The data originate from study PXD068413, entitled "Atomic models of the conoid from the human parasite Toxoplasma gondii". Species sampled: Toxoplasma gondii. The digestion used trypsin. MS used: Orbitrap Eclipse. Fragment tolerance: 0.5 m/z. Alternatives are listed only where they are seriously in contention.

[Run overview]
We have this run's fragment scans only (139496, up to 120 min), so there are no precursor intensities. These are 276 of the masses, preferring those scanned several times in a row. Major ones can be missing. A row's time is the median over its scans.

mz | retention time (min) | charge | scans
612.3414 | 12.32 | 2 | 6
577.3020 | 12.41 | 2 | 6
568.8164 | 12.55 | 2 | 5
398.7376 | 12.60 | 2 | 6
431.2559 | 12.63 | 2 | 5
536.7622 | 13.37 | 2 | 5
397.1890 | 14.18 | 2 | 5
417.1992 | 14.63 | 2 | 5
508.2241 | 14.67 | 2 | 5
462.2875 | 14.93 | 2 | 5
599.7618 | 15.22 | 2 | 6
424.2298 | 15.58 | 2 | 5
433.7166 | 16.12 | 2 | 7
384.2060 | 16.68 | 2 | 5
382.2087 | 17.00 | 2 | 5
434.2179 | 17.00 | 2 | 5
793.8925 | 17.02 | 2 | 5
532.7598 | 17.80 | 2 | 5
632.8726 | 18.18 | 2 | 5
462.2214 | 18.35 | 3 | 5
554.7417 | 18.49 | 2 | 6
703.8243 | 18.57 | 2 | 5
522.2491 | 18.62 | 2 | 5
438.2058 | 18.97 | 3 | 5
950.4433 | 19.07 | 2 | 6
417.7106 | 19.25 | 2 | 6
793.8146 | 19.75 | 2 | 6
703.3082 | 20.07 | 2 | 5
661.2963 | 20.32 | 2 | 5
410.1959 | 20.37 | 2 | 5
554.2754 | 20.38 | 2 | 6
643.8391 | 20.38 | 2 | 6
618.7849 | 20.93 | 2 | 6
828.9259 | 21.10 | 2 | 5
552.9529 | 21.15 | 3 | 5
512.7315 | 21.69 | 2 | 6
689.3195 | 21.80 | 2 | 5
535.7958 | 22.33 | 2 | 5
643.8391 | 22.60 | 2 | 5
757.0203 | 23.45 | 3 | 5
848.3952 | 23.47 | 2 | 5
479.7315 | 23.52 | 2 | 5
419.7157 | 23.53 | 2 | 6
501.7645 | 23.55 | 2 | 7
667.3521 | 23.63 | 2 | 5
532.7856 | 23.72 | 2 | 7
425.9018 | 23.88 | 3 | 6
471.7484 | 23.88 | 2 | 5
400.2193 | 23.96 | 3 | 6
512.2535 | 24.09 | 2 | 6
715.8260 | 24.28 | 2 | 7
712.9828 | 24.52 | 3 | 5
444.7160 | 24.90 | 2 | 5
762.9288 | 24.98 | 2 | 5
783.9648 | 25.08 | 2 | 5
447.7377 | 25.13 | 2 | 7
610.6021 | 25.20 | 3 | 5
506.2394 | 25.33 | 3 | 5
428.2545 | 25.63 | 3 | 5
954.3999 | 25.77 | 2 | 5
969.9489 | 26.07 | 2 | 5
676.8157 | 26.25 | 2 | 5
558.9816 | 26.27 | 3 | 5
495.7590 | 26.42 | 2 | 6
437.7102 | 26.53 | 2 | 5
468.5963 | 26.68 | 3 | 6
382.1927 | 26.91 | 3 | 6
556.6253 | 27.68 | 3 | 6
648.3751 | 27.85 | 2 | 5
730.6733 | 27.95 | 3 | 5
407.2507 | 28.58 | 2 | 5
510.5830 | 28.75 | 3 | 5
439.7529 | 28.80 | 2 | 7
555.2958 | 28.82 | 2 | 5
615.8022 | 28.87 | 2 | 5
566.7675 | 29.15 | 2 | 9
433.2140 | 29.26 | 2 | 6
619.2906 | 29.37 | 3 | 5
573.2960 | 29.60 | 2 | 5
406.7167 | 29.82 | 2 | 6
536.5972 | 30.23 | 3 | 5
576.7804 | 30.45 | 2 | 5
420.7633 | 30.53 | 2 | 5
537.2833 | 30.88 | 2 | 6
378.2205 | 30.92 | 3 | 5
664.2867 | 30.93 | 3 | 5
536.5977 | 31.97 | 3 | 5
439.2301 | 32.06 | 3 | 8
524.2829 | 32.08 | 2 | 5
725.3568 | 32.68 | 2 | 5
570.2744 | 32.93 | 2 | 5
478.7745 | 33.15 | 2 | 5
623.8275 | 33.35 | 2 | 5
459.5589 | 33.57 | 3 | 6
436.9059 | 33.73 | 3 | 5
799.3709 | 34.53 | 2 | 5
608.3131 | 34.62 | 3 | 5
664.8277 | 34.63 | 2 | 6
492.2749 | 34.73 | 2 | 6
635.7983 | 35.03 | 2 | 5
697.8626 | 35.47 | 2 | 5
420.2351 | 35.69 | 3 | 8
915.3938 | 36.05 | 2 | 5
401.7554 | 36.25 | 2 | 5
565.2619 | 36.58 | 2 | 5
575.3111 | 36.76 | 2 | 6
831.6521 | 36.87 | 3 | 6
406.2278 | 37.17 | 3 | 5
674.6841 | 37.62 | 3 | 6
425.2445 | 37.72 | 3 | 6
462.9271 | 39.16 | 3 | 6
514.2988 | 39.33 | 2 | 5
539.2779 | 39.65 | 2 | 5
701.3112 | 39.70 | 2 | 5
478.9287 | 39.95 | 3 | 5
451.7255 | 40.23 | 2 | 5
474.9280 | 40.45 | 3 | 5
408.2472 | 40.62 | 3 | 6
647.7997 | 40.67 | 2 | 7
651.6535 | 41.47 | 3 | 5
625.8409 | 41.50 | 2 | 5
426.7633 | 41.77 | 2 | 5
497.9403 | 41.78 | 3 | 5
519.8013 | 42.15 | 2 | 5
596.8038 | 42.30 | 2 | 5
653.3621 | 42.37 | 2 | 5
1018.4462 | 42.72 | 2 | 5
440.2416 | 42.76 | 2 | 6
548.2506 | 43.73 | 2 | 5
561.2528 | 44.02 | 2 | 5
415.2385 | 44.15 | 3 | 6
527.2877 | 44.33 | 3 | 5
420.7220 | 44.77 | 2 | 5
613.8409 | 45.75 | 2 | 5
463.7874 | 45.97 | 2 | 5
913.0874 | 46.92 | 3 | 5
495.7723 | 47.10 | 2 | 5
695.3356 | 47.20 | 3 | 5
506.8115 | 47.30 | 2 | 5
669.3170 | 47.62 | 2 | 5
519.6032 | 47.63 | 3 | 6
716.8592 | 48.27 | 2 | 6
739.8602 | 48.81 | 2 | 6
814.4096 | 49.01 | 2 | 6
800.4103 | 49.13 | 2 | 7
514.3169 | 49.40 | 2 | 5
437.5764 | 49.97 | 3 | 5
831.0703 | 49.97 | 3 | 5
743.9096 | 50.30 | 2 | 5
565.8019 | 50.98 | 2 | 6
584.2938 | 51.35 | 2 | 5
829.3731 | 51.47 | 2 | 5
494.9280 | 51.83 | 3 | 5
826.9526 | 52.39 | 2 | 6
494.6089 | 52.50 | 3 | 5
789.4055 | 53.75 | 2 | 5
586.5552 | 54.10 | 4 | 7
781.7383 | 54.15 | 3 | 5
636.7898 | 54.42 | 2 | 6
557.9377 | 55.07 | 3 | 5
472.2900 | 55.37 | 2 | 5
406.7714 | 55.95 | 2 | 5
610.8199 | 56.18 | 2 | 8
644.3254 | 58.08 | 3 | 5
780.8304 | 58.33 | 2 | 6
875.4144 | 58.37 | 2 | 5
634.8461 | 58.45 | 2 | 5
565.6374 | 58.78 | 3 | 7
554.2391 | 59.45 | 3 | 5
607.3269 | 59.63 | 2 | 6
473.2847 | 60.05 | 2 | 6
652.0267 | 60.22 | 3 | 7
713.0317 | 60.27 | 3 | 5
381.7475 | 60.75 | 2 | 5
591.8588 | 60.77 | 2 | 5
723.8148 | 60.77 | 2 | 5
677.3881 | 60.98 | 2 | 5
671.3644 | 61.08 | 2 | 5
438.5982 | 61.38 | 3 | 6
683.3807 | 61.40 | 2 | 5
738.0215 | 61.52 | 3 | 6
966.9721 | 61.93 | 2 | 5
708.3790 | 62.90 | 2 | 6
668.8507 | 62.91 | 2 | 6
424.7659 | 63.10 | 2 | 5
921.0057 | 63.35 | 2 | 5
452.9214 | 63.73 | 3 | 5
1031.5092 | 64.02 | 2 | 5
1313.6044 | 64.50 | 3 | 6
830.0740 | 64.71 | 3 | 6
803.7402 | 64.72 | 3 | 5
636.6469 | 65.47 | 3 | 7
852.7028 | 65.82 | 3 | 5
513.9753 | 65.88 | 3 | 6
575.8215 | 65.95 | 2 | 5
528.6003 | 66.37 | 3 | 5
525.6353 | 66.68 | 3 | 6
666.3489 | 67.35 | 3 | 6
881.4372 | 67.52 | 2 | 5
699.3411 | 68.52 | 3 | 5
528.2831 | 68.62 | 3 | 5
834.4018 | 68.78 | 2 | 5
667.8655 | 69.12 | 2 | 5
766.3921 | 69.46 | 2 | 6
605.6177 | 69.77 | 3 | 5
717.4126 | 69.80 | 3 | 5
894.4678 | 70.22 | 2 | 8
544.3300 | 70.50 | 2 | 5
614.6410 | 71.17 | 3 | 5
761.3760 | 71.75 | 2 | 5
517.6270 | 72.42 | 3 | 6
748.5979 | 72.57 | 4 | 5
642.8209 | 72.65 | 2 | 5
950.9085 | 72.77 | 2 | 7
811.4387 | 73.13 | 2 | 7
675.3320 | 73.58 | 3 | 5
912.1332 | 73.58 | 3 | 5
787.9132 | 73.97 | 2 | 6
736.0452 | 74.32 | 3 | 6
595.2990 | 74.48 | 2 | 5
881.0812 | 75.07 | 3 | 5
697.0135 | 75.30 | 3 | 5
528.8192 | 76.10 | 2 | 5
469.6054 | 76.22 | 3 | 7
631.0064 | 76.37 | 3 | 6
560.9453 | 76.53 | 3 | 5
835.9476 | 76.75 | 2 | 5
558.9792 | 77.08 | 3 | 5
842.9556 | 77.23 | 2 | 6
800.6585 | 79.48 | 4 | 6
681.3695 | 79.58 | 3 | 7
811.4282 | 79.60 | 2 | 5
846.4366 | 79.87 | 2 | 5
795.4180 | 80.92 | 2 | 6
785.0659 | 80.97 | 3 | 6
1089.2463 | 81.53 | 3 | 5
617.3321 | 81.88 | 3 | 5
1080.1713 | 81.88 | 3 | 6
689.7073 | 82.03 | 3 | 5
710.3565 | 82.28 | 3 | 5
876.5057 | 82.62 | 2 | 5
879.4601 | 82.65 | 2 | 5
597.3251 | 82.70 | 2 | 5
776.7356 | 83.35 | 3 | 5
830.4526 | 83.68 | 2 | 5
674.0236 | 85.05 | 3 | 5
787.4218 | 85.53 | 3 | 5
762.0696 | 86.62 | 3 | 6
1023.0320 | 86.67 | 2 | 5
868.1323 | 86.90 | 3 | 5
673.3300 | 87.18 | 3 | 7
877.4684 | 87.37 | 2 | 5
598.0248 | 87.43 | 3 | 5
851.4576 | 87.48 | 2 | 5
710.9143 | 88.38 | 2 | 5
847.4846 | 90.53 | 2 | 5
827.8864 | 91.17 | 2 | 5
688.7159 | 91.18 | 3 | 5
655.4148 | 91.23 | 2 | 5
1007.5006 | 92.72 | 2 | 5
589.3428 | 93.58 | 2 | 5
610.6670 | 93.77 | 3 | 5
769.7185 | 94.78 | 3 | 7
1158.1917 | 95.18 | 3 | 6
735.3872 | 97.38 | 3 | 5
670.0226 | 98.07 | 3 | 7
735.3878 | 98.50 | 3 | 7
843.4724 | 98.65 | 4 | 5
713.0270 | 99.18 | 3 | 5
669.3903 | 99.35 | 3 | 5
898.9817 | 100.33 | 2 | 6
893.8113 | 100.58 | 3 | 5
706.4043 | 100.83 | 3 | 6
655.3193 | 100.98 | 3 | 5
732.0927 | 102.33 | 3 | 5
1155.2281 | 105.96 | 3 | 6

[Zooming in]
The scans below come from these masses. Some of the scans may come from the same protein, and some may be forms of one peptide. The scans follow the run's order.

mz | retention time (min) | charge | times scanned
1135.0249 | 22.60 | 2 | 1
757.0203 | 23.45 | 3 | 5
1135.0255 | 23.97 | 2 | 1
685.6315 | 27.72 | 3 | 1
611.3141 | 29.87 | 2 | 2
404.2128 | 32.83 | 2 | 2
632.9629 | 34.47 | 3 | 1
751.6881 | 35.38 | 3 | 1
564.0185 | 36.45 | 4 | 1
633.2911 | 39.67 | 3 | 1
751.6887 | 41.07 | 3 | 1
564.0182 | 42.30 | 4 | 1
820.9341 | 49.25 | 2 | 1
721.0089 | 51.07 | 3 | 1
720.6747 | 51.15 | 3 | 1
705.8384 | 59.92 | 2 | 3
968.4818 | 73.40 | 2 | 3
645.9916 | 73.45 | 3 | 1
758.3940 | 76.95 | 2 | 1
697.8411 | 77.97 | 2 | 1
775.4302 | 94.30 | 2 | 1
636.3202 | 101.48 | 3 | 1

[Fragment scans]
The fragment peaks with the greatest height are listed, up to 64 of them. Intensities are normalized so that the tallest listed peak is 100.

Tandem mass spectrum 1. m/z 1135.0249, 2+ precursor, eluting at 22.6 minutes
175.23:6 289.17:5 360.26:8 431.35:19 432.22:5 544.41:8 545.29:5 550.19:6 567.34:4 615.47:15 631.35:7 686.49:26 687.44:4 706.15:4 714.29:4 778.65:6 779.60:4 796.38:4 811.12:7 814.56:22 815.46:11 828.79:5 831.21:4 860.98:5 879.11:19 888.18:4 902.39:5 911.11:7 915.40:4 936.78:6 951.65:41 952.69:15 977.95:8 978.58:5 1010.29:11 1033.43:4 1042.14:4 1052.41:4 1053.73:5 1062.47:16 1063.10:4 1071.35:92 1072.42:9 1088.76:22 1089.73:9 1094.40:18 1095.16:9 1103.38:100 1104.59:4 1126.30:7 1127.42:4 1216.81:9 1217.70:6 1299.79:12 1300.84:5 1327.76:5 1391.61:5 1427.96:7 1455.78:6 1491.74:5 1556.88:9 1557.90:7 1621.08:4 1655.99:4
Marked peaks: 175.23 y1 +R, 289.17 y2 +N, 360.26 y3 +A, 431.35 y4 +A, 544.41 y5 +I, 615.47 y6 +A, 686.49 y7 +A, 814.56 y8 +Q, 951.65 y9 +H, 1088.76 y10 +H, 1216.81 y11 +Q, 1491.74 y13 +QM[+15.9949], 811.12 y14++ +E, 1042.14 y18++, 550.19 b5, 1455.78 b12, 631.35 b6-H2O, 1126.30 p-H2O++, 687.44 y7 isotope, 815.46 y8 isotope, 952.69 y9 isotope, 1089.73 y10 isotope, 1217.70 y11 isotope
Proposed sequence: SVM[+15.9949]DTVEQM[+15.9949]QHHQAAIAANR [high, 99%]

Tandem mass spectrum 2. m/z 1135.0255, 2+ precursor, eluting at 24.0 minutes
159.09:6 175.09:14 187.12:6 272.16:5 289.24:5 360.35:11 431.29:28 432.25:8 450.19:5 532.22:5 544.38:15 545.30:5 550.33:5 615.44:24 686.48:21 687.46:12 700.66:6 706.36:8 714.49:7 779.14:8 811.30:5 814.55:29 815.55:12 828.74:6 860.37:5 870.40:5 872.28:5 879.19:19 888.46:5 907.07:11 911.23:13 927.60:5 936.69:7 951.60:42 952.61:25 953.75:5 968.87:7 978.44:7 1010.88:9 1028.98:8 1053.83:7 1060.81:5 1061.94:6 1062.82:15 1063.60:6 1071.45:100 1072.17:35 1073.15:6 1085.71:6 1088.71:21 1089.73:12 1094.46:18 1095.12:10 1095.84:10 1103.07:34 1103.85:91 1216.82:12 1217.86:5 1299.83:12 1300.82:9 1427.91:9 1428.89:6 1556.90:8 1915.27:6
The same precursor as scan 1. The peaks in common include scan 1's y3, y5, y6, y7, y8, y9, y10 and y11.
Marked peaks: 175.09 y1 +R, 289.24 y2 +N, 360.35 y3 +A, 544.38 y5 +IA, 615.44 y6 +A, 686.48 y7 +A, 814.55 y8 +Q, 951.60 y9 +H, 1088.71 y10 +H, 1216.82 y11 +Q, 860.37 y15++, 187.12 b2 +SV, 550.33 b5 +M[+15.9949]DT, 272.16 y2-NH3, 532.22 b5-H2O, 888.46 b8-H2O, 159.09 a2, 431.29 y4 or b4-H2O, 911.23 y16++ or b16-H2O++, 545.30 y5 isotope, 687.46 y7 isotope, 815.55 y8 isotope, 952.61 y9 isotope, 1089.73 y10 isotope, 1217.86 y11 isotope
Proposed sequence: SVM[+15.9949]DTVEQM[+15.9949]QHHQAAIAANR [high, 99%]

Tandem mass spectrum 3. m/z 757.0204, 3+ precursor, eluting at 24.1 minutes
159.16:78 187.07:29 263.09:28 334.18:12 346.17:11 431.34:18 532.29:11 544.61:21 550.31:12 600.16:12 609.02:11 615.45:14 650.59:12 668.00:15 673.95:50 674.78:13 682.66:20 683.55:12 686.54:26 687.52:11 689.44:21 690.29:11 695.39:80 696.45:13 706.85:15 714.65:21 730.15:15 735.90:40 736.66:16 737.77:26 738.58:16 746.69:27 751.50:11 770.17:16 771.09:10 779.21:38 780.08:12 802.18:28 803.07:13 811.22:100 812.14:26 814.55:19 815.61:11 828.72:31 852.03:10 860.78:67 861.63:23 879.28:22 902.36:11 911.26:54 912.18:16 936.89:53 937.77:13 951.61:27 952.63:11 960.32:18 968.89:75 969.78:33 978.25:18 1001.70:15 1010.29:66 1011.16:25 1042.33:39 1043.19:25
Same neutral mass as scan 2, at another charge and at about the same time. Recurring here: that scan's b2, b5, y6, y7, y8, y9 and y15++.
Marked peaks: 431.34 y4, 615.45 y6 +AI, 686.54 y7 +A, 814.55 y8 +Q, 951.61 y9 +H, 609.02 y11++ +QH, 682.66 y12++ +M[+15.9949], 746.69 y13++ +Q, 811.22 y14++ +E, 860.78 y15++ +V, 911.26 y16++ +T, 968.89 y17++ +D, 1042.33 y18++ +M[+15.9949], 695.39 y18+++, 187.07 b2 +SV, 334.18 b3 +M[+15.9949], 550.31 b5 +DT, 532.29 b5-H2O, 159.16 a2, 687.52 y7 isotope, 815.61 y8 isotope, 952.63 y9 isotope
Proposed sequence: SVM[+15.9949]DTVEQM[+15.9949]QHHQAAIAANR [high, 99%]

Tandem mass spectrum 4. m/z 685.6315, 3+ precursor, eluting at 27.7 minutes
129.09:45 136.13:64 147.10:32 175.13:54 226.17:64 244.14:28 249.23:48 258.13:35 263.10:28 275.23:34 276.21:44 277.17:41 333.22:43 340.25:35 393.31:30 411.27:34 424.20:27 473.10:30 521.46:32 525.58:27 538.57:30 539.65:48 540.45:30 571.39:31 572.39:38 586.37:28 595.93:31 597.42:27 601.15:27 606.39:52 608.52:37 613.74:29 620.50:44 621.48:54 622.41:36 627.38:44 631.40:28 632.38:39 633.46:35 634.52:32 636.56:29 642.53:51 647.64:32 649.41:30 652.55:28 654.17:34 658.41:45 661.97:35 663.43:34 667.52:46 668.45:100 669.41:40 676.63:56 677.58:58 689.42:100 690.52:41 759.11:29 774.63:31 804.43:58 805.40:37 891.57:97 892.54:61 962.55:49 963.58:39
Marked peaks: no ion series assigned
Proposed sequence: none found

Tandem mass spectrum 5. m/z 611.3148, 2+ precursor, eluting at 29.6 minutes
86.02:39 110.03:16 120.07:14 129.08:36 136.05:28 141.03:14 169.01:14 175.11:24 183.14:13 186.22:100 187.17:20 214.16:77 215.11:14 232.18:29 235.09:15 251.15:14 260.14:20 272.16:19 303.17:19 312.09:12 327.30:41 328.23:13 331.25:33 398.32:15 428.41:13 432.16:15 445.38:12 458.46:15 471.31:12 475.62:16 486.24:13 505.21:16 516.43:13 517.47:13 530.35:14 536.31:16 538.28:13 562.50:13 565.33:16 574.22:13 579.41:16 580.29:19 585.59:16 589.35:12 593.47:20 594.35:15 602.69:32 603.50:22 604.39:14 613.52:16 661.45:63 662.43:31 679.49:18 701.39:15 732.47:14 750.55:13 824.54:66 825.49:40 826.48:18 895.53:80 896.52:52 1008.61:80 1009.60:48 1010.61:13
Marked peaks: 175.11 y1 +R, 303.17 y2 +Q, 432.16 y3 +E, 604.39 y5 +TA, 661.45 y6 +G, 331.25 y6++, 824.54 y7 +Y, 895.53 y8 +A, 1008.61 y9 +L, 214.16 b2 +NV, 327.30 b3 +L, 398.32 b4 +A, 701.39 b7-H2O, 186.22 a2, 602.69 p-H2O++, 86.02 imm L/I, 136.05 imm Y, 662.43 y6 isotope, 825.49 y7 isotope, 896.52 y8 isotope, 1009.60 y9 isotope
Proposed sequence: NVLAYGTAEQR [high, 99%]

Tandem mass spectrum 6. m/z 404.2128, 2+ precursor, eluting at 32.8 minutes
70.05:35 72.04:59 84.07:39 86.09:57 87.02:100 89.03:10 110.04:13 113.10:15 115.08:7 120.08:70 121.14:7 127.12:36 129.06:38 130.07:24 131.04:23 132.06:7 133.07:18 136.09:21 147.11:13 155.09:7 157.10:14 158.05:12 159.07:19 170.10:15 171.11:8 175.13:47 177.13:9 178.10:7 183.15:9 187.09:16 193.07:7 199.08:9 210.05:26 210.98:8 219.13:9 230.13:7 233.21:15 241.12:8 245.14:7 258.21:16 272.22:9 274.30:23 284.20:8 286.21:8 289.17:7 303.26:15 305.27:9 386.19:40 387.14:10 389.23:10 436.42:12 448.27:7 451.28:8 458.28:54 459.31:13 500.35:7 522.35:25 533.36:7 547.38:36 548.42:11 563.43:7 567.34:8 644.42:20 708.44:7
Marked peaks: no ion series assigned
Proposed sequence: not identified

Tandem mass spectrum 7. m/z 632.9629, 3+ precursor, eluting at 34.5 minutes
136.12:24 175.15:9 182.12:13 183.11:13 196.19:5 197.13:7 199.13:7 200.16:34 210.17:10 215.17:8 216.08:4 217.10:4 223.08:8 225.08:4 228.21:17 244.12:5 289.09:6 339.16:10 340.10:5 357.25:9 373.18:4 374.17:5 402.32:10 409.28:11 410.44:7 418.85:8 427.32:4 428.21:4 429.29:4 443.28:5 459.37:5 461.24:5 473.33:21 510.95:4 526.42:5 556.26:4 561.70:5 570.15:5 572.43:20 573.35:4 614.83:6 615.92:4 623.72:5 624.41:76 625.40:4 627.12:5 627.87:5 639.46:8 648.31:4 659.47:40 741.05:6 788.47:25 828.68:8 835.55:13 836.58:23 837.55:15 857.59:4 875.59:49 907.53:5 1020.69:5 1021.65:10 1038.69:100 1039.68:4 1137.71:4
Marked peaks: 175.15 y1 +R, 409.28 y3 +PH, 556.26 y4 +F, 828.68 y14++, 225.08 b2-NH3
Proposed sequence: QISANEDQFNGHFPHR [fairly high, 90%]

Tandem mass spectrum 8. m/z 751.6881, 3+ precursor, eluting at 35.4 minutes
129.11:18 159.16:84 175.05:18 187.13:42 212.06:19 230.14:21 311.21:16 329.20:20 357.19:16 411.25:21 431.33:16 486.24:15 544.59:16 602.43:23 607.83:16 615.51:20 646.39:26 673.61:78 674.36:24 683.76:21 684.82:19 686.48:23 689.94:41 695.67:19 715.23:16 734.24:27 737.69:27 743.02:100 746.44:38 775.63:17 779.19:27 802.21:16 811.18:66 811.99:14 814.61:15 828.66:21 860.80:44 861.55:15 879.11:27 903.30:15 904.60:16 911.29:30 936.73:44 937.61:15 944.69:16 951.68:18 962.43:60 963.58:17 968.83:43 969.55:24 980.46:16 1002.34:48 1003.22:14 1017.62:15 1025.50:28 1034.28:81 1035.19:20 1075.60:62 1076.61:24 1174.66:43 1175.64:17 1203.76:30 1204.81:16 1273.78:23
Relative to scan 1, the neutral mass is about 15.99 Da lighter. Shared peaks include that scan's y1, y4, y6, y7, y8, y9 and y14++. Moved by the same mass, divided by the ion's charge: scan 1's y18++ to 1034.28.
Marked peaks: 175.05 y1 +R, 431.33 y4 +AAN, 615.51 y6 +AI, 686.48 y7 +A, 814.61 y8 +Q, 951.68 y9 +H, 746.44 y13++, 811.18 y14++ +E, 860.80 y15++ +V, 911.29 y16++ +T, 607.83 y16+++, 968.83 y17++ +D, 1034.28 y18++ +M, 689.94 y18+++, 187.13 b2 +SV, 159.16 a2, 544.59 y10++ or y5
Proposed sequence: SVMDTVEQM[+15.9949]QHHQAAIAANR [high, 99%]

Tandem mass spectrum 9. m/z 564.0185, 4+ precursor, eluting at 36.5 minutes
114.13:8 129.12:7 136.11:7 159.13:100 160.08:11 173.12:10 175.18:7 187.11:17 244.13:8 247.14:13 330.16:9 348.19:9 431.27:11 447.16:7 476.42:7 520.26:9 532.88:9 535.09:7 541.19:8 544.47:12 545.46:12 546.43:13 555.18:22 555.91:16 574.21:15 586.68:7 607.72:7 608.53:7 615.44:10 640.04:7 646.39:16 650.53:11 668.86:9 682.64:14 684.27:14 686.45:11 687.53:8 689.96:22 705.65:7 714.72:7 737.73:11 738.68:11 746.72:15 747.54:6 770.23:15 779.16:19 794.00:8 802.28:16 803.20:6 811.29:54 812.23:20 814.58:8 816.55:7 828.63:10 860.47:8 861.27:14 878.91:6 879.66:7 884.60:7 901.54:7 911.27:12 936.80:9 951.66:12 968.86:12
Same neutral mass as scan 8, at another charge. Shared peaks include scan 8's y8, y9, y13++, y14++, y15++, y16++, y17++ and y18+++.
Marked peaks: 175.18 y1 +R, 431.27 y4 +AAN, 544.47 y5 +I, 615.44 y6 +A, 686.45 y7 +A, 814.58 y8 +Q, 951.66 y9 +H, 476.42 y9++, 682.64 y12++ +M[+15.9949]QH, 746.72 y13++ +Q, 811.29 y14++ +E, 860.47 y15++ +V, 911.27 y16++ +T, 968.86 y17++ +D, 646.39 y17+++, 689.96 y18+++ +M, 187.11 b2 +SV, 159.13 a2, 574.21 y15+++ or b10-H2O++
Proposed sequence: SVMDTVEQM[+15.9949]QHHQAAIAANR [fairly high, 95%]

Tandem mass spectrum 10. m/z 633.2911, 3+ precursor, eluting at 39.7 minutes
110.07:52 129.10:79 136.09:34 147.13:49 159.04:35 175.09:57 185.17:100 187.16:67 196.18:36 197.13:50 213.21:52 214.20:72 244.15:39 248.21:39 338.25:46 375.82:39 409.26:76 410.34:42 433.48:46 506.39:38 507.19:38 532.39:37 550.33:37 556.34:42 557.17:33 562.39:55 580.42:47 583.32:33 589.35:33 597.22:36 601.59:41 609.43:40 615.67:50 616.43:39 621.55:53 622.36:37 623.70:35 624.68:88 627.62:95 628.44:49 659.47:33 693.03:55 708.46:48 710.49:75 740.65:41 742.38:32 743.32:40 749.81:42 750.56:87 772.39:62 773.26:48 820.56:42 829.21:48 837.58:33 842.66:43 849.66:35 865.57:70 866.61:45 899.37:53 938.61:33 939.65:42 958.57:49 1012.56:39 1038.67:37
Relative to scan 7, this peptide measures about 0.98 Da heavier. Recurring here: scan 7's y1, y3 and y4.
Marked peaks: 175.09 y1 +R, 409.26 y3 +PH, 556.34 y4 +F, 865.57 y7 +N[+0.9840]GH, 1012.56 y8 +F, 507.19 y8++, 693.03 y11++ +EDQ, 749.81 y12++ +N, 829.21 y14++ +SA, 214.20 a2, 627.62 p-H2O+++, 110.07 imm H, 866.61 y7 isotope
Proposed sequence: QISANEDQFN[+0.9840]GHFPHR [fairly high, 95%]

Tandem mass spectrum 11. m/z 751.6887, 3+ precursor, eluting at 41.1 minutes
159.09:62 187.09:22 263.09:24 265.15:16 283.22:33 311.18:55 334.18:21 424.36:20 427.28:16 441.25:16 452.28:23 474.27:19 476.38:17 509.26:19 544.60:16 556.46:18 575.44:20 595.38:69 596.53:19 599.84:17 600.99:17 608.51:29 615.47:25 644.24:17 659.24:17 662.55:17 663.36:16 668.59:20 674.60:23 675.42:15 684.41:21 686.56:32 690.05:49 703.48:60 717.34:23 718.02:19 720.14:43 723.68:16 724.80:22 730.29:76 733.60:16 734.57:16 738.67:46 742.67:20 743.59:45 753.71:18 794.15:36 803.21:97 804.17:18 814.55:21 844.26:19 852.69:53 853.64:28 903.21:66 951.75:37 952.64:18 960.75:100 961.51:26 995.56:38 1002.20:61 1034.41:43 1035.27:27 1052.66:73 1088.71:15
The same neutral mass as scan 9, in a different charge state, but 5 min later. A modification may sit on another residue here, which would move the fragments between the two sites. Recurring here: that scan's b2, y6, y7, y8, y9++ and y18+++.
Marked peaks: 615.47 y6, 686.56 y7 +A, 814.55 y8 +Q, 476.38 y9++ +H, 1088.71 y10 +H, 674.60 y12++ +MQ, 738.67 y13++ +Q, 803.21 y14++ +E, 852.69 y15++ +V, 903.21 y16++ +T, 960.75 y17++ +D, 1034.41 y18++ +M[+15.9949], 690.05 y18+++, 187.09 b2 +SV, 334.18 b3 +M[+15.9949], 720.14 b12++, 159.09 a2
Proposed sequence: SVM[+15.9949]DTVEQMQHHQAAIAANR [high, 99%]

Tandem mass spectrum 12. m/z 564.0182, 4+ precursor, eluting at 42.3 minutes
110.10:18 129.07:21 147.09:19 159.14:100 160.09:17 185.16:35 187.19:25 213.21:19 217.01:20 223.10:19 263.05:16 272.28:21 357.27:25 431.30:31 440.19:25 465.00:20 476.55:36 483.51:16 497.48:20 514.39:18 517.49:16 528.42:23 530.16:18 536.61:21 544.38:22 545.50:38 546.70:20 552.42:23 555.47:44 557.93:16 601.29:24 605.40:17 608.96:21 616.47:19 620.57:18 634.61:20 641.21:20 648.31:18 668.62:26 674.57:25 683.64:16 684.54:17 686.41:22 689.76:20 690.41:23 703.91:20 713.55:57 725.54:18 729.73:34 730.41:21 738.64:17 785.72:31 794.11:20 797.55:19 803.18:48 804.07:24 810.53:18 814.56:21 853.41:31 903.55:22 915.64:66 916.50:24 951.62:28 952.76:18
The same neutral mass as scan 11, at another charge. The peaks in common include that scan's b2, y7, y8, y9++, y12++, y13++ and y14++.
Marked peaks: 431.30 y4, 544.38 y5 +I, 686.41 y7 +AA, 814.56 y8 +Q, 951.62 y9 +H, 476.55 y9++, 608.96 y11++ +QH, 674.57 y12++ +M, 738.64 y13++ +Q, 803.18 y14++ +E, 187.19 b2 +SV, 159.14 a2, 110.10 imm H, 952.76 y9 isotope
Proposed sequence: SVM[+15.9949]DTVEQMQHHQAAIAANR [fairly high, 85%] or SVMDTVEQM[+15.9949]QHHQAAIAANR [very low, 10%]
The peaks do not settle the modification site.

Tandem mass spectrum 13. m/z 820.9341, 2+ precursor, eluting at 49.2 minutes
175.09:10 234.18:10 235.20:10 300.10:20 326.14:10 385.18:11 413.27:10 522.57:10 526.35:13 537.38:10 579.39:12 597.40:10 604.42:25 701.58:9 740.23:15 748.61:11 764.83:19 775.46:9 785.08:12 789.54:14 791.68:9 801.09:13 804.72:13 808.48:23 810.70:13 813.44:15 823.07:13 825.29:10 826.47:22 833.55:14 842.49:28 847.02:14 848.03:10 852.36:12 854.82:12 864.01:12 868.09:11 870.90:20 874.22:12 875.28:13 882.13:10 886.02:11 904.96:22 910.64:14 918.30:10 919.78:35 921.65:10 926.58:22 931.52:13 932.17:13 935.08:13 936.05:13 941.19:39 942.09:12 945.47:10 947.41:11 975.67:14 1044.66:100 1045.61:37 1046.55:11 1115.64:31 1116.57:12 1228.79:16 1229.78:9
Marked peaks: no ion series assigned
Proposed sequence: unassigned

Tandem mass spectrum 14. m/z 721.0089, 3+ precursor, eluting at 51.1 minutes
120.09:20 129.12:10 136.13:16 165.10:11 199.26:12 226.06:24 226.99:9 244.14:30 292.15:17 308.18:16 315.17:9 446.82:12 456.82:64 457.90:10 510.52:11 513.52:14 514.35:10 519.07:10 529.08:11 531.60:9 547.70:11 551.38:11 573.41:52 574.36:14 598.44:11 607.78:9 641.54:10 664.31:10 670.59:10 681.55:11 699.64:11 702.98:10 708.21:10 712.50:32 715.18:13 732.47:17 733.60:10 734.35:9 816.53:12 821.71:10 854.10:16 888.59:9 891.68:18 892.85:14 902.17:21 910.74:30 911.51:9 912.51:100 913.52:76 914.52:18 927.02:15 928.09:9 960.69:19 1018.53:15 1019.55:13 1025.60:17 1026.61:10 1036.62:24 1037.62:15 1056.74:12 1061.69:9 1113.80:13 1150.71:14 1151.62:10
Marked peaks: 598.44 y6, 912.51 y9 +PGC[+57.0215], 456.82 y9++, 1025.60 y10 +L, 513.52 y10++, 670.59 y14++, 891.68 y19++, 927.02 y20++ +A, 308.18 b2 +FC[+57.0215], 708.21 b7, 1036.62 b11, 519.07 b11++, 1018.53 b11-H2O, 120.09 imm F, 1026.61 y10 isotope, 1037.62 b11 isotope
Proposed sequence: FC[+57.0215]AGQSGLAGSVLPGC[+57.0215]SAHAGR at M+1 [fairly high, 90%]

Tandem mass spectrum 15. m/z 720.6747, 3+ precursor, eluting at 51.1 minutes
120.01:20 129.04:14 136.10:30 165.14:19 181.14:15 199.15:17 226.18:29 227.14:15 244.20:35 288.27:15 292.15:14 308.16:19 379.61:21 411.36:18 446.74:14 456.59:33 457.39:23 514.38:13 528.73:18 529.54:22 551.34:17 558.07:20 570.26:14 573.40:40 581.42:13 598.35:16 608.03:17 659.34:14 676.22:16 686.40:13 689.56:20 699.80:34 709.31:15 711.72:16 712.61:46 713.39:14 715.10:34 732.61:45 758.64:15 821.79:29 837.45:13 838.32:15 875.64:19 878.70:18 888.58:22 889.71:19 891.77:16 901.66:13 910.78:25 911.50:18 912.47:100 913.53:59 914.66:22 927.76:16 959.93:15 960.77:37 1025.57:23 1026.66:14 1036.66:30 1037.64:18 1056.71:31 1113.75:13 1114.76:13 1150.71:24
Marked peaks: 598.35 y6, 758.64 y7 +C[+57.0215], 912.47 y9 +PG, 1025.57 y10 +L, 891.77 y19++, 308.16 b2 +FC[+57.0215], 1036.66 b11, 581.42 y6-NH3, 875.64 b9-NH3, 715.10 p-H2O+++, 913.53 y9 isotope, 1026.66 y10 isotope, 1037.64 b11 isotope
Proposed sequence: FC[+57.0215]AGQSGLAGSVLPGC[+57.0215]SAHAGR [fairly high, 90%]

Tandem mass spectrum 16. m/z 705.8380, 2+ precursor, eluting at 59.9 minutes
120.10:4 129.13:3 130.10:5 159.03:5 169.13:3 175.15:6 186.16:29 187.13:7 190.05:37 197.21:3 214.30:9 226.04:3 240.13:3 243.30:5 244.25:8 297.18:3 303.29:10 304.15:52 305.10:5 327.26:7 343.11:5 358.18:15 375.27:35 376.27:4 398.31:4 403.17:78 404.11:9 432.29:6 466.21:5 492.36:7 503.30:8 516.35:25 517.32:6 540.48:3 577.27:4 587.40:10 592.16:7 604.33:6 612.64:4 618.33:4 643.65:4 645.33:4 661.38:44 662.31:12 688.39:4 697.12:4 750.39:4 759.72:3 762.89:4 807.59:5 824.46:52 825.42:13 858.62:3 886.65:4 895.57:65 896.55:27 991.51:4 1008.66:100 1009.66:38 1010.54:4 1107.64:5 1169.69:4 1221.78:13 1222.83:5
Against scan 5, this peptide measures about 189.05 Da heavier. Recurring here: scan 5's y1, y2, y3, y5, y6, y7, y8 and y9. Shifted by that mass: that scan's b2 to 403.17 (b3 here), b3 to 516.35 (b4 here), b4 to 587.40 (b5 here).
Marked peaks: 175.15 y1 +R, 303.29 y2 +Q, 432.29 y3 +E, 503.30 y4 +A, 604.33 y5 +T, 661.38 y6 +G, 824.46 y7 +Y, 895.57 y8 +A, 1008.66 y9 +L, 1107.64 y10 +V, 1221.78 y11 +N, 190.05 b1 +[+42.0106]-M[+15.9949], 304.15 b2 +N, 403.17 b3 +V, 516.35 b4 +L, 587.40 b5 +A, 750.39 b6 +Y, 807.59 b7 +G, 991.51 y9-NH3, 375.27 a3, 404.11 b3 isotope, 517.32 b4 isotope, 662.31 y6 isotope, 825.42 y7 isotope, 896.55 y8 isotope, 1009.66 y9 isotope, 1222.83 y11 isotope
Proposed sequence: [+42.0106]-M[+15.9949]NVLAYGTAEQR [high, 99%]

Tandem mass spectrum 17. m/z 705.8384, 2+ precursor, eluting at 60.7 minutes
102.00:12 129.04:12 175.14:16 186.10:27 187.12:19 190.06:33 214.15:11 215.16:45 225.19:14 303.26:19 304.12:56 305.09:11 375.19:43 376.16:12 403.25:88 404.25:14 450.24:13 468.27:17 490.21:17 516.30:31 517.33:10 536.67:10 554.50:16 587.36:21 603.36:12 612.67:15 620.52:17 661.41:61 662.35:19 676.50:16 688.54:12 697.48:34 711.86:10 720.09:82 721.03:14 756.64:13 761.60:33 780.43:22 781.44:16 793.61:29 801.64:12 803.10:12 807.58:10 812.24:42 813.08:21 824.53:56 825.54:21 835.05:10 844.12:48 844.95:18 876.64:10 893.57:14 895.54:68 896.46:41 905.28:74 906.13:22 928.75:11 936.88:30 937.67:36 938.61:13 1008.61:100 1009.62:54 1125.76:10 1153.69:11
The same precursor as scan 16. Shared peaks include that scan's b4, b5, y1, y2, y6, y7, y8 and y9.
Marked peaks: 175.14 y1 +R, 303.26 y2 +Q, 661.41 y6, 824.53 y7 +Y, 895.54 y8 +A, 1008.61 y9 +L, 554.50 y10++ +V, 190.06 b1 +[+42.0106]-M[+15.9949], 304.12 b2 +N, 403.25 b3 +V, 516.30 b4 +L, 587.36 b5 +A, 375.19 a3, 404.25 b3 isotope, 517.33 b4 isotope, 662.35 y6 isotope, 825.54 y7 isotope, 896.46 y8 isotope, 1009.62 y9 isotope
Proposed sequence: [+42.0106]-M[+15.9949]NVLAYGTAEQR [high, 99%]

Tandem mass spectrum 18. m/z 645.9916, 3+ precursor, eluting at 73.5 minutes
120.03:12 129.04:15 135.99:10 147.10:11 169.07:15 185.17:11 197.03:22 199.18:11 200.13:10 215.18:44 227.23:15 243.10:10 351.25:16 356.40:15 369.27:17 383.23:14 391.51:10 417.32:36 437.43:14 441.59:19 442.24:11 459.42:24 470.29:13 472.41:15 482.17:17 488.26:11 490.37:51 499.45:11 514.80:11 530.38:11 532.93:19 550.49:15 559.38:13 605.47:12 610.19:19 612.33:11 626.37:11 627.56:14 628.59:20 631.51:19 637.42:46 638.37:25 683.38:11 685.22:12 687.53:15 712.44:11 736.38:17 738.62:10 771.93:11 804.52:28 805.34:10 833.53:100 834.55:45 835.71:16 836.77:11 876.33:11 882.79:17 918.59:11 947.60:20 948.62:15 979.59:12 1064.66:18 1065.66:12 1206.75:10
Marked peaks: 147.10 y1 +K, 490.37 y4 +DVE, 637.42 y5 +F, 736.38 y6 +V, 833.53 y7 +P, 417.32 y7++, 947.60 y8 +N, 1206.75 y11 +STA, 918.59 b9, 369.27 b4-H2O, 712.44 b7-H2O, 215.18 a2, 472.41 a5 or y4-H2O, 120.03 imm F, 638.37 y5 isotope, 834.55 y7 isotope, 948.62 y8 isotope
Proposed sequence: EISGLTESTANPVFDVEK [high, 99%]

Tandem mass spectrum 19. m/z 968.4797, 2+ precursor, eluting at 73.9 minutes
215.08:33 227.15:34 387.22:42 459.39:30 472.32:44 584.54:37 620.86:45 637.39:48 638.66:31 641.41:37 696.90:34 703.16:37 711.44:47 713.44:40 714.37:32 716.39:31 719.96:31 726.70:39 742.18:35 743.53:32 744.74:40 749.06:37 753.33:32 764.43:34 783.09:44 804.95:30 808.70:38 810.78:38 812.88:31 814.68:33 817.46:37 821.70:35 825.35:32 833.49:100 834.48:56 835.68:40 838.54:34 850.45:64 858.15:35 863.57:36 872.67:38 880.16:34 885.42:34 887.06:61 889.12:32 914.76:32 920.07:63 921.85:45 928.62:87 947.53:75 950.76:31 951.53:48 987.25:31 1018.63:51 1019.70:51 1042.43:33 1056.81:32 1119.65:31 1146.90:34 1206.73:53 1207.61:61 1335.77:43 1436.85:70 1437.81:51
The same neutral mass as scan 18, in a different charge state and at about the same time. Recurring here: scan 18's y5, y7, y8 and y11.
Marked peaks: 637.39 y5, 833.49 y7 +PV, 947.53 y8 +N, 1018.63 y9 +A, 1119.65 y10 +T, 1206.73 y11 +S, 1335.77 y12 +E, 1436.85 y13 +T, 387.22 b4, 817.46 b8, 834.48 y7 isotope, 1437.81 y13 isotope
Proposed sequence: EISGLTESTANPVFDVEK [high, 99%]

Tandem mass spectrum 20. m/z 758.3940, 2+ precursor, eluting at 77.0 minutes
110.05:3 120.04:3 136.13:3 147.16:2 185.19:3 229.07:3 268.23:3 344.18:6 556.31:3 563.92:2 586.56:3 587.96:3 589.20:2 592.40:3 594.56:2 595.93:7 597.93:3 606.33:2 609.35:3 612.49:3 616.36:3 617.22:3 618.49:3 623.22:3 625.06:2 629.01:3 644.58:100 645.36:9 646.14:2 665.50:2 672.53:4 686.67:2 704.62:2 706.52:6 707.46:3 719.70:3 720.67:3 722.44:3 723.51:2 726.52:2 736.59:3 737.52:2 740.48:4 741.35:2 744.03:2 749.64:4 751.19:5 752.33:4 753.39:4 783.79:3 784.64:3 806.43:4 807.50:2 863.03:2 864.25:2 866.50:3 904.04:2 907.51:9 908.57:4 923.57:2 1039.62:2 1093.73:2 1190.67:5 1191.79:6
Marked peaks: 606.33 y5, 806.43 y7 +SL, 907.51 y8 +T, 1093.73 y10 +SV, 1190.67 y11 +P, 644.58 y12++ +P, 229.07 b2 +LD, 609.35 b6, 344.18 y2-NH3, 807.50 y7 isotope, 908.57 y8 isotope
Proposed sequence: LDPPSVTSLSSAWR [fairly high, 95%]

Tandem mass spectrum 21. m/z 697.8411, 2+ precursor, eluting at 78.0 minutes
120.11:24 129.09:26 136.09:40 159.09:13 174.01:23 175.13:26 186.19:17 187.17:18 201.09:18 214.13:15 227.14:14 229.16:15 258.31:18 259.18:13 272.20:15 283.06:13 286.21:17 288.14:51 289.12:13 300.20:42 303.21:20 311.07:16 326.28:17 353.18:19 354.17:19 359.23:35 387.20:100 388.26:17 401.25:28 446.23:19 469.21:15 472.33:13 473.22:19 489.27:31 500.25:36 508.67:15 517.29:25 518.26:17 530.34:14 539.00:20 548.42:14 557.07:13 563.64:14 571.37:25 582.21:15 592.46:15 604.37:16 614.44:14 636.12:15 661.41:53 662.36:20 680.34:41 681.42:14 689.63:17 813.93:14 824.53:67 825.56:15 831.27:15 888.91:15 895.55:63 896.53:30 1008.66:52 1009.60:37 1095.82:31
Relative to scan 16, this peptide measures about 15.99 Da lighter. Recurring here: scan 16's y1, y2, y5, y6, y7, y8 and y9. Shifted by that mass: that scan's b1 to 174.01, b2 to 288.14, b3 to 387.20, b4 to 500.25, b5 to 571.37.
Marked peaks: 175.13 y1 +R, 303.21 y2 +Q, 604.37 y5 +TAE, 661.41 y6 +G, 824.53 y7 +Y, 895.55 y8 +A, 1008.66 y9 +L, 174.01 b1 +[+42.0106]-M, 288.14 b2 +N, 387.20 b3 +V, 500.25 b4 +L, 571.37 b5 +A, 286.21 y2-NH3, 359.23 a3, 472.33 a4, 136.09 imm Y, 388.26 b3 isotope, 662.36 y6 isotope, 825.56 y7 isotope, 896.53 y8 isotope, 1009.60 y9 isotope
Proposed sequence: [+42.0106]-MNVLAYGTAEQR [high, 99%]

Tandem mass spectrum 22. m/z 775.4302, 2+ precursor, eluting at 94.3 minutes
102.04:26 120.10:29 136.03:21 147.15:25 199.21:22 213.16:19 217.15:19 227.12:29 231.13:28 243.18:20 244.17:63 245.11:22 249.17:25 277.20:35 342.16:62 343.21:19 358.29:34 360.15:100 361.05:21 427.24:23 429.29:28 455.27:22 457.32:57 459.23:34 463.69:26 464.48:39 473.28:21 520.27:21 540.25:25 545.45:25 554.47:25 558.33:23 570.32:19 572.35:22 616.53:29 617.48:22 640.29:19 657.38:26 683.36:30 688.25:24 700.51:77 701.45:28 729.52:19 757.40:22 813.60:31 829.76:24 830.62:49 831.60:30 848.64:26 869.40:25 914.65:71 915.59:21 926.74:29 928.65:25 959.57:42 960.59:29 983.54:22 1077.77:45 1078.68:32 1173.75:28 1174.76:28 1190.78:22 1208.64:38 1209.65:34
Marked peaks: 147.15 y1 +K, 244.17 y2 +P, 700.51 y6, 813.60 y7 +I, 914.65 y8 +T, 1077.77 y9 +Y, 1190.78 y10 +L, 231.13 b2 +ET, 360.15 b3 +E, 473.28 b4 +L, 1173.75 y10-NH3, 213.16 b2-H2O, 342.16 b3-H2O, 455.27 b4-H2O, 102.04 a1, 120.10 imm F, 136.03 imm Y, 361.05 b3 isotope, 701.45 y6 isotope, 915.59 y8 isotope, 1078.68 y9 isotope
Proposed sequence: ETELYTIPFLVPK [high, 99%]

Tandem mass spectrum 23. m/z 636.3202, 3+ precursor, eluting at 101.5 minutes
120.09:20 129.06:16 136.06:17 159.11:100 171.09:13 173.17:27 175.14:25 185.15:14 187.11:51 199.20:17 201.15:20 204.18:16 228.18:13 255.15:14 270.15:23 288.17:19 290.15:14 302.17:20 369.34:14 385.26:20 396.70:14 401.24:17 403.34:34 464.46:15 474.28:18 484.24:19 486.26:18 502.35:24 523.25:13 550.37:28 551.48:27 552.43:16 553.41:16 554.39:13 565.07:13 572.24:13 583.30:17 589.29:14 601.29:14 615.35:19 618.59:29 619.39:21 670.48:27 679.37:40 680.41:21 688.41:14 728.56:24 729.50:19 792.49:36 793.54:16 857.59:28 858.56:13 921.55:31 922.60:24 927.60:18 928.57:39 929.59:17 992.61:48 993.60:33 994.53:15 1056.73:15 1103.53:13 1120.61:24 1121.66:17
Marked peaks: 175.14 y1 +R, 290.15 y2 +D, 403.34 y3 +L, 550.37 y4 +M[+15.9949], 679.37 y5 +E, 792.49 y6 +L, 921.55 y7 +E, 992.61 y8 +A, 1120.61 y9 +Q, 187.11 b2 +SV, 288.17 b3 +T, 474.28 b5 +VS, 589.29 b6 +D, 688.41 b7 +V, 369.34 b4-H2O, 159.11 a2, 385.26 b8-H2O++ or y3-H2O, 670.48 b7-H2O or b13-H2O++, 680.41 y5 isotope, 793.54 y6 isotope, 993.60 y8 isotope, 1121.66 y9 isotope
Proposed sequence: SVTVSDVVQAELEM[+15.9949]LDR [high, 99%]

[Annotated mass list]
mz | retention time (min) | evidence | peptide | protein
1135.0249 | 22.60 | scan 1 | SVM[+15.9949]DTVEQM[+15.9949]QHHQAAIAANR | Uncharacterized protein (A0A125YVX5)
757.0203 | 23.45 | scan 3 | SVM[+15.9949]DTVEQM[+15.9949]QHHQAAIAANR | Uncharacterized protein (A0A125YVX5)
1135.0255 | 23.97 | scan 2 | SVM[+15.9949]DTVEQM[+15.9949]QHHQAAIAANR | Uncharacterized protein (A0A125YVX5)
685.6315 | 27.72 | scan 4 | no label | -
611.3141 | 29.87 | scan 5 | NVLAYGTAEQR | Uncharacterized protein (A0A125YVX5)
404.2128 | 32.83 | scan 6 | no label | -
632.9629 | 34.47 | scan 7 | QISANEDQFNGHFPHR | Beta-hydroxyacyl-acyl carrier protein dehydratase (FABZ) (A0A125YY88)
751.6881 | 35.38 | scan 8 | SVMDTVEQM[+15.9949]QHHQAAIAANR | Uncharacterized protein (A0A125YVX5)
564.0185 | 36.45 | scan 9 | SVMDTVEQM[+15.9949]QHHQAAIAANR | Uncharacterized protein (A0A125YVX5)
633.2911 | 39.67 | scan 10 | QISANEDQFN[+0.9840]GHFPHR | Beta-hydroxyacyl-acyl carrier protein dehydratase (FABZ) (A0A125YY88)
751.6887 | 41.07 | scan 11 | SVM[+15.9949]DTVEQMQHHQAAIAANR | Uncharacterized protein (A0A125YVX5)
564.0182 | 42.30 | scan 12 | SVM[+15.9949]DTVEQMQHHQAAIAANR (site uncertain) | Uncharacterized protein (A0A125YVX5)
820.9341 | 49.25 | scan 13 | no label | -
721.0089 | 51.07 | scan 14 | FC[+57.0215]AGQSGLAGSVLPGC[+57.0215]SAHAGR at M+1 | Beta-hydroxyacyl-acyl carrier protein dehydratase (FABZ) (A0A125YY88)
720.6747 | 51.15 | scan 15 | FC[+57.0215]AGQSGLAGSVLPGC[+57.0215]SAHAGR | Beta-hydroxyacyl-acyl carrier protein dehydratase (FABZ) (A0A125YY88)
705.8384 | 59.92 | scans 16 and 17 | [+42.0106]-M[+15.9949]NVLAYGTAEQR | Uncharacterized protein (A0A125YVX5)
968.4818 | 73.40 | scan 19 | EISGLTESTANPVFDVEK | Beta-hydroxyacyl-acyl carrier protein dehydratase (FABZ) (A0A125YY88)
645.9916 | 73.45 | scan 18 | EISGLTESTANPVFDVEK | Beta-hydroxyacyl-acyl carrier protein dehydratase (FABZ) (A0A125YY88)
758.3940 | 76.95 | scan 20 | LDPPSVTSLSSAWR | Beta-hydroxyacyl-acyl carrier protein dehydratase (FABZ) (A0A125YY88)
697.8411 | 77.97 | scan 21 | [+42.0106]-MNVLAYGTAEQR | Uncharacterized protein (A0A125YVX5)
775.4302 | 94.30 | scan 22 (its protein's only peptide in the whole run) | ETELYTIPFLVPK | Uncharacterized protein (S8F2T8) (rests on one peptide)
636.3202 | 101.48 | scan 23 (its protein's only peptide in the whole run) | SVTVSDVVQAELEM[+15.9949]LDR | Transmembrane protein (S8F2W0) (rests on one peptide)

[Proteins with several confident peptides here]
- Scans 1, 2, 3, 5, 8, 9, 11, 12, 16, 17 and 21: 3 peptides of Uncharacterized protein (TGME49_236950, A0A125YVX5). These scans cover residues 1-32 of its 112 residues.
- Scans 7, 10, 14, 15, 18, 19 and 20: 4 peptides of Beta-hydroxyacyl-acyl carrier protein dehydratase (FABZ) (TGME49_321570, A0A125YY88). These scans cover residues 30-51, 58-71, 75-92 and 123-138 of its 231 residues.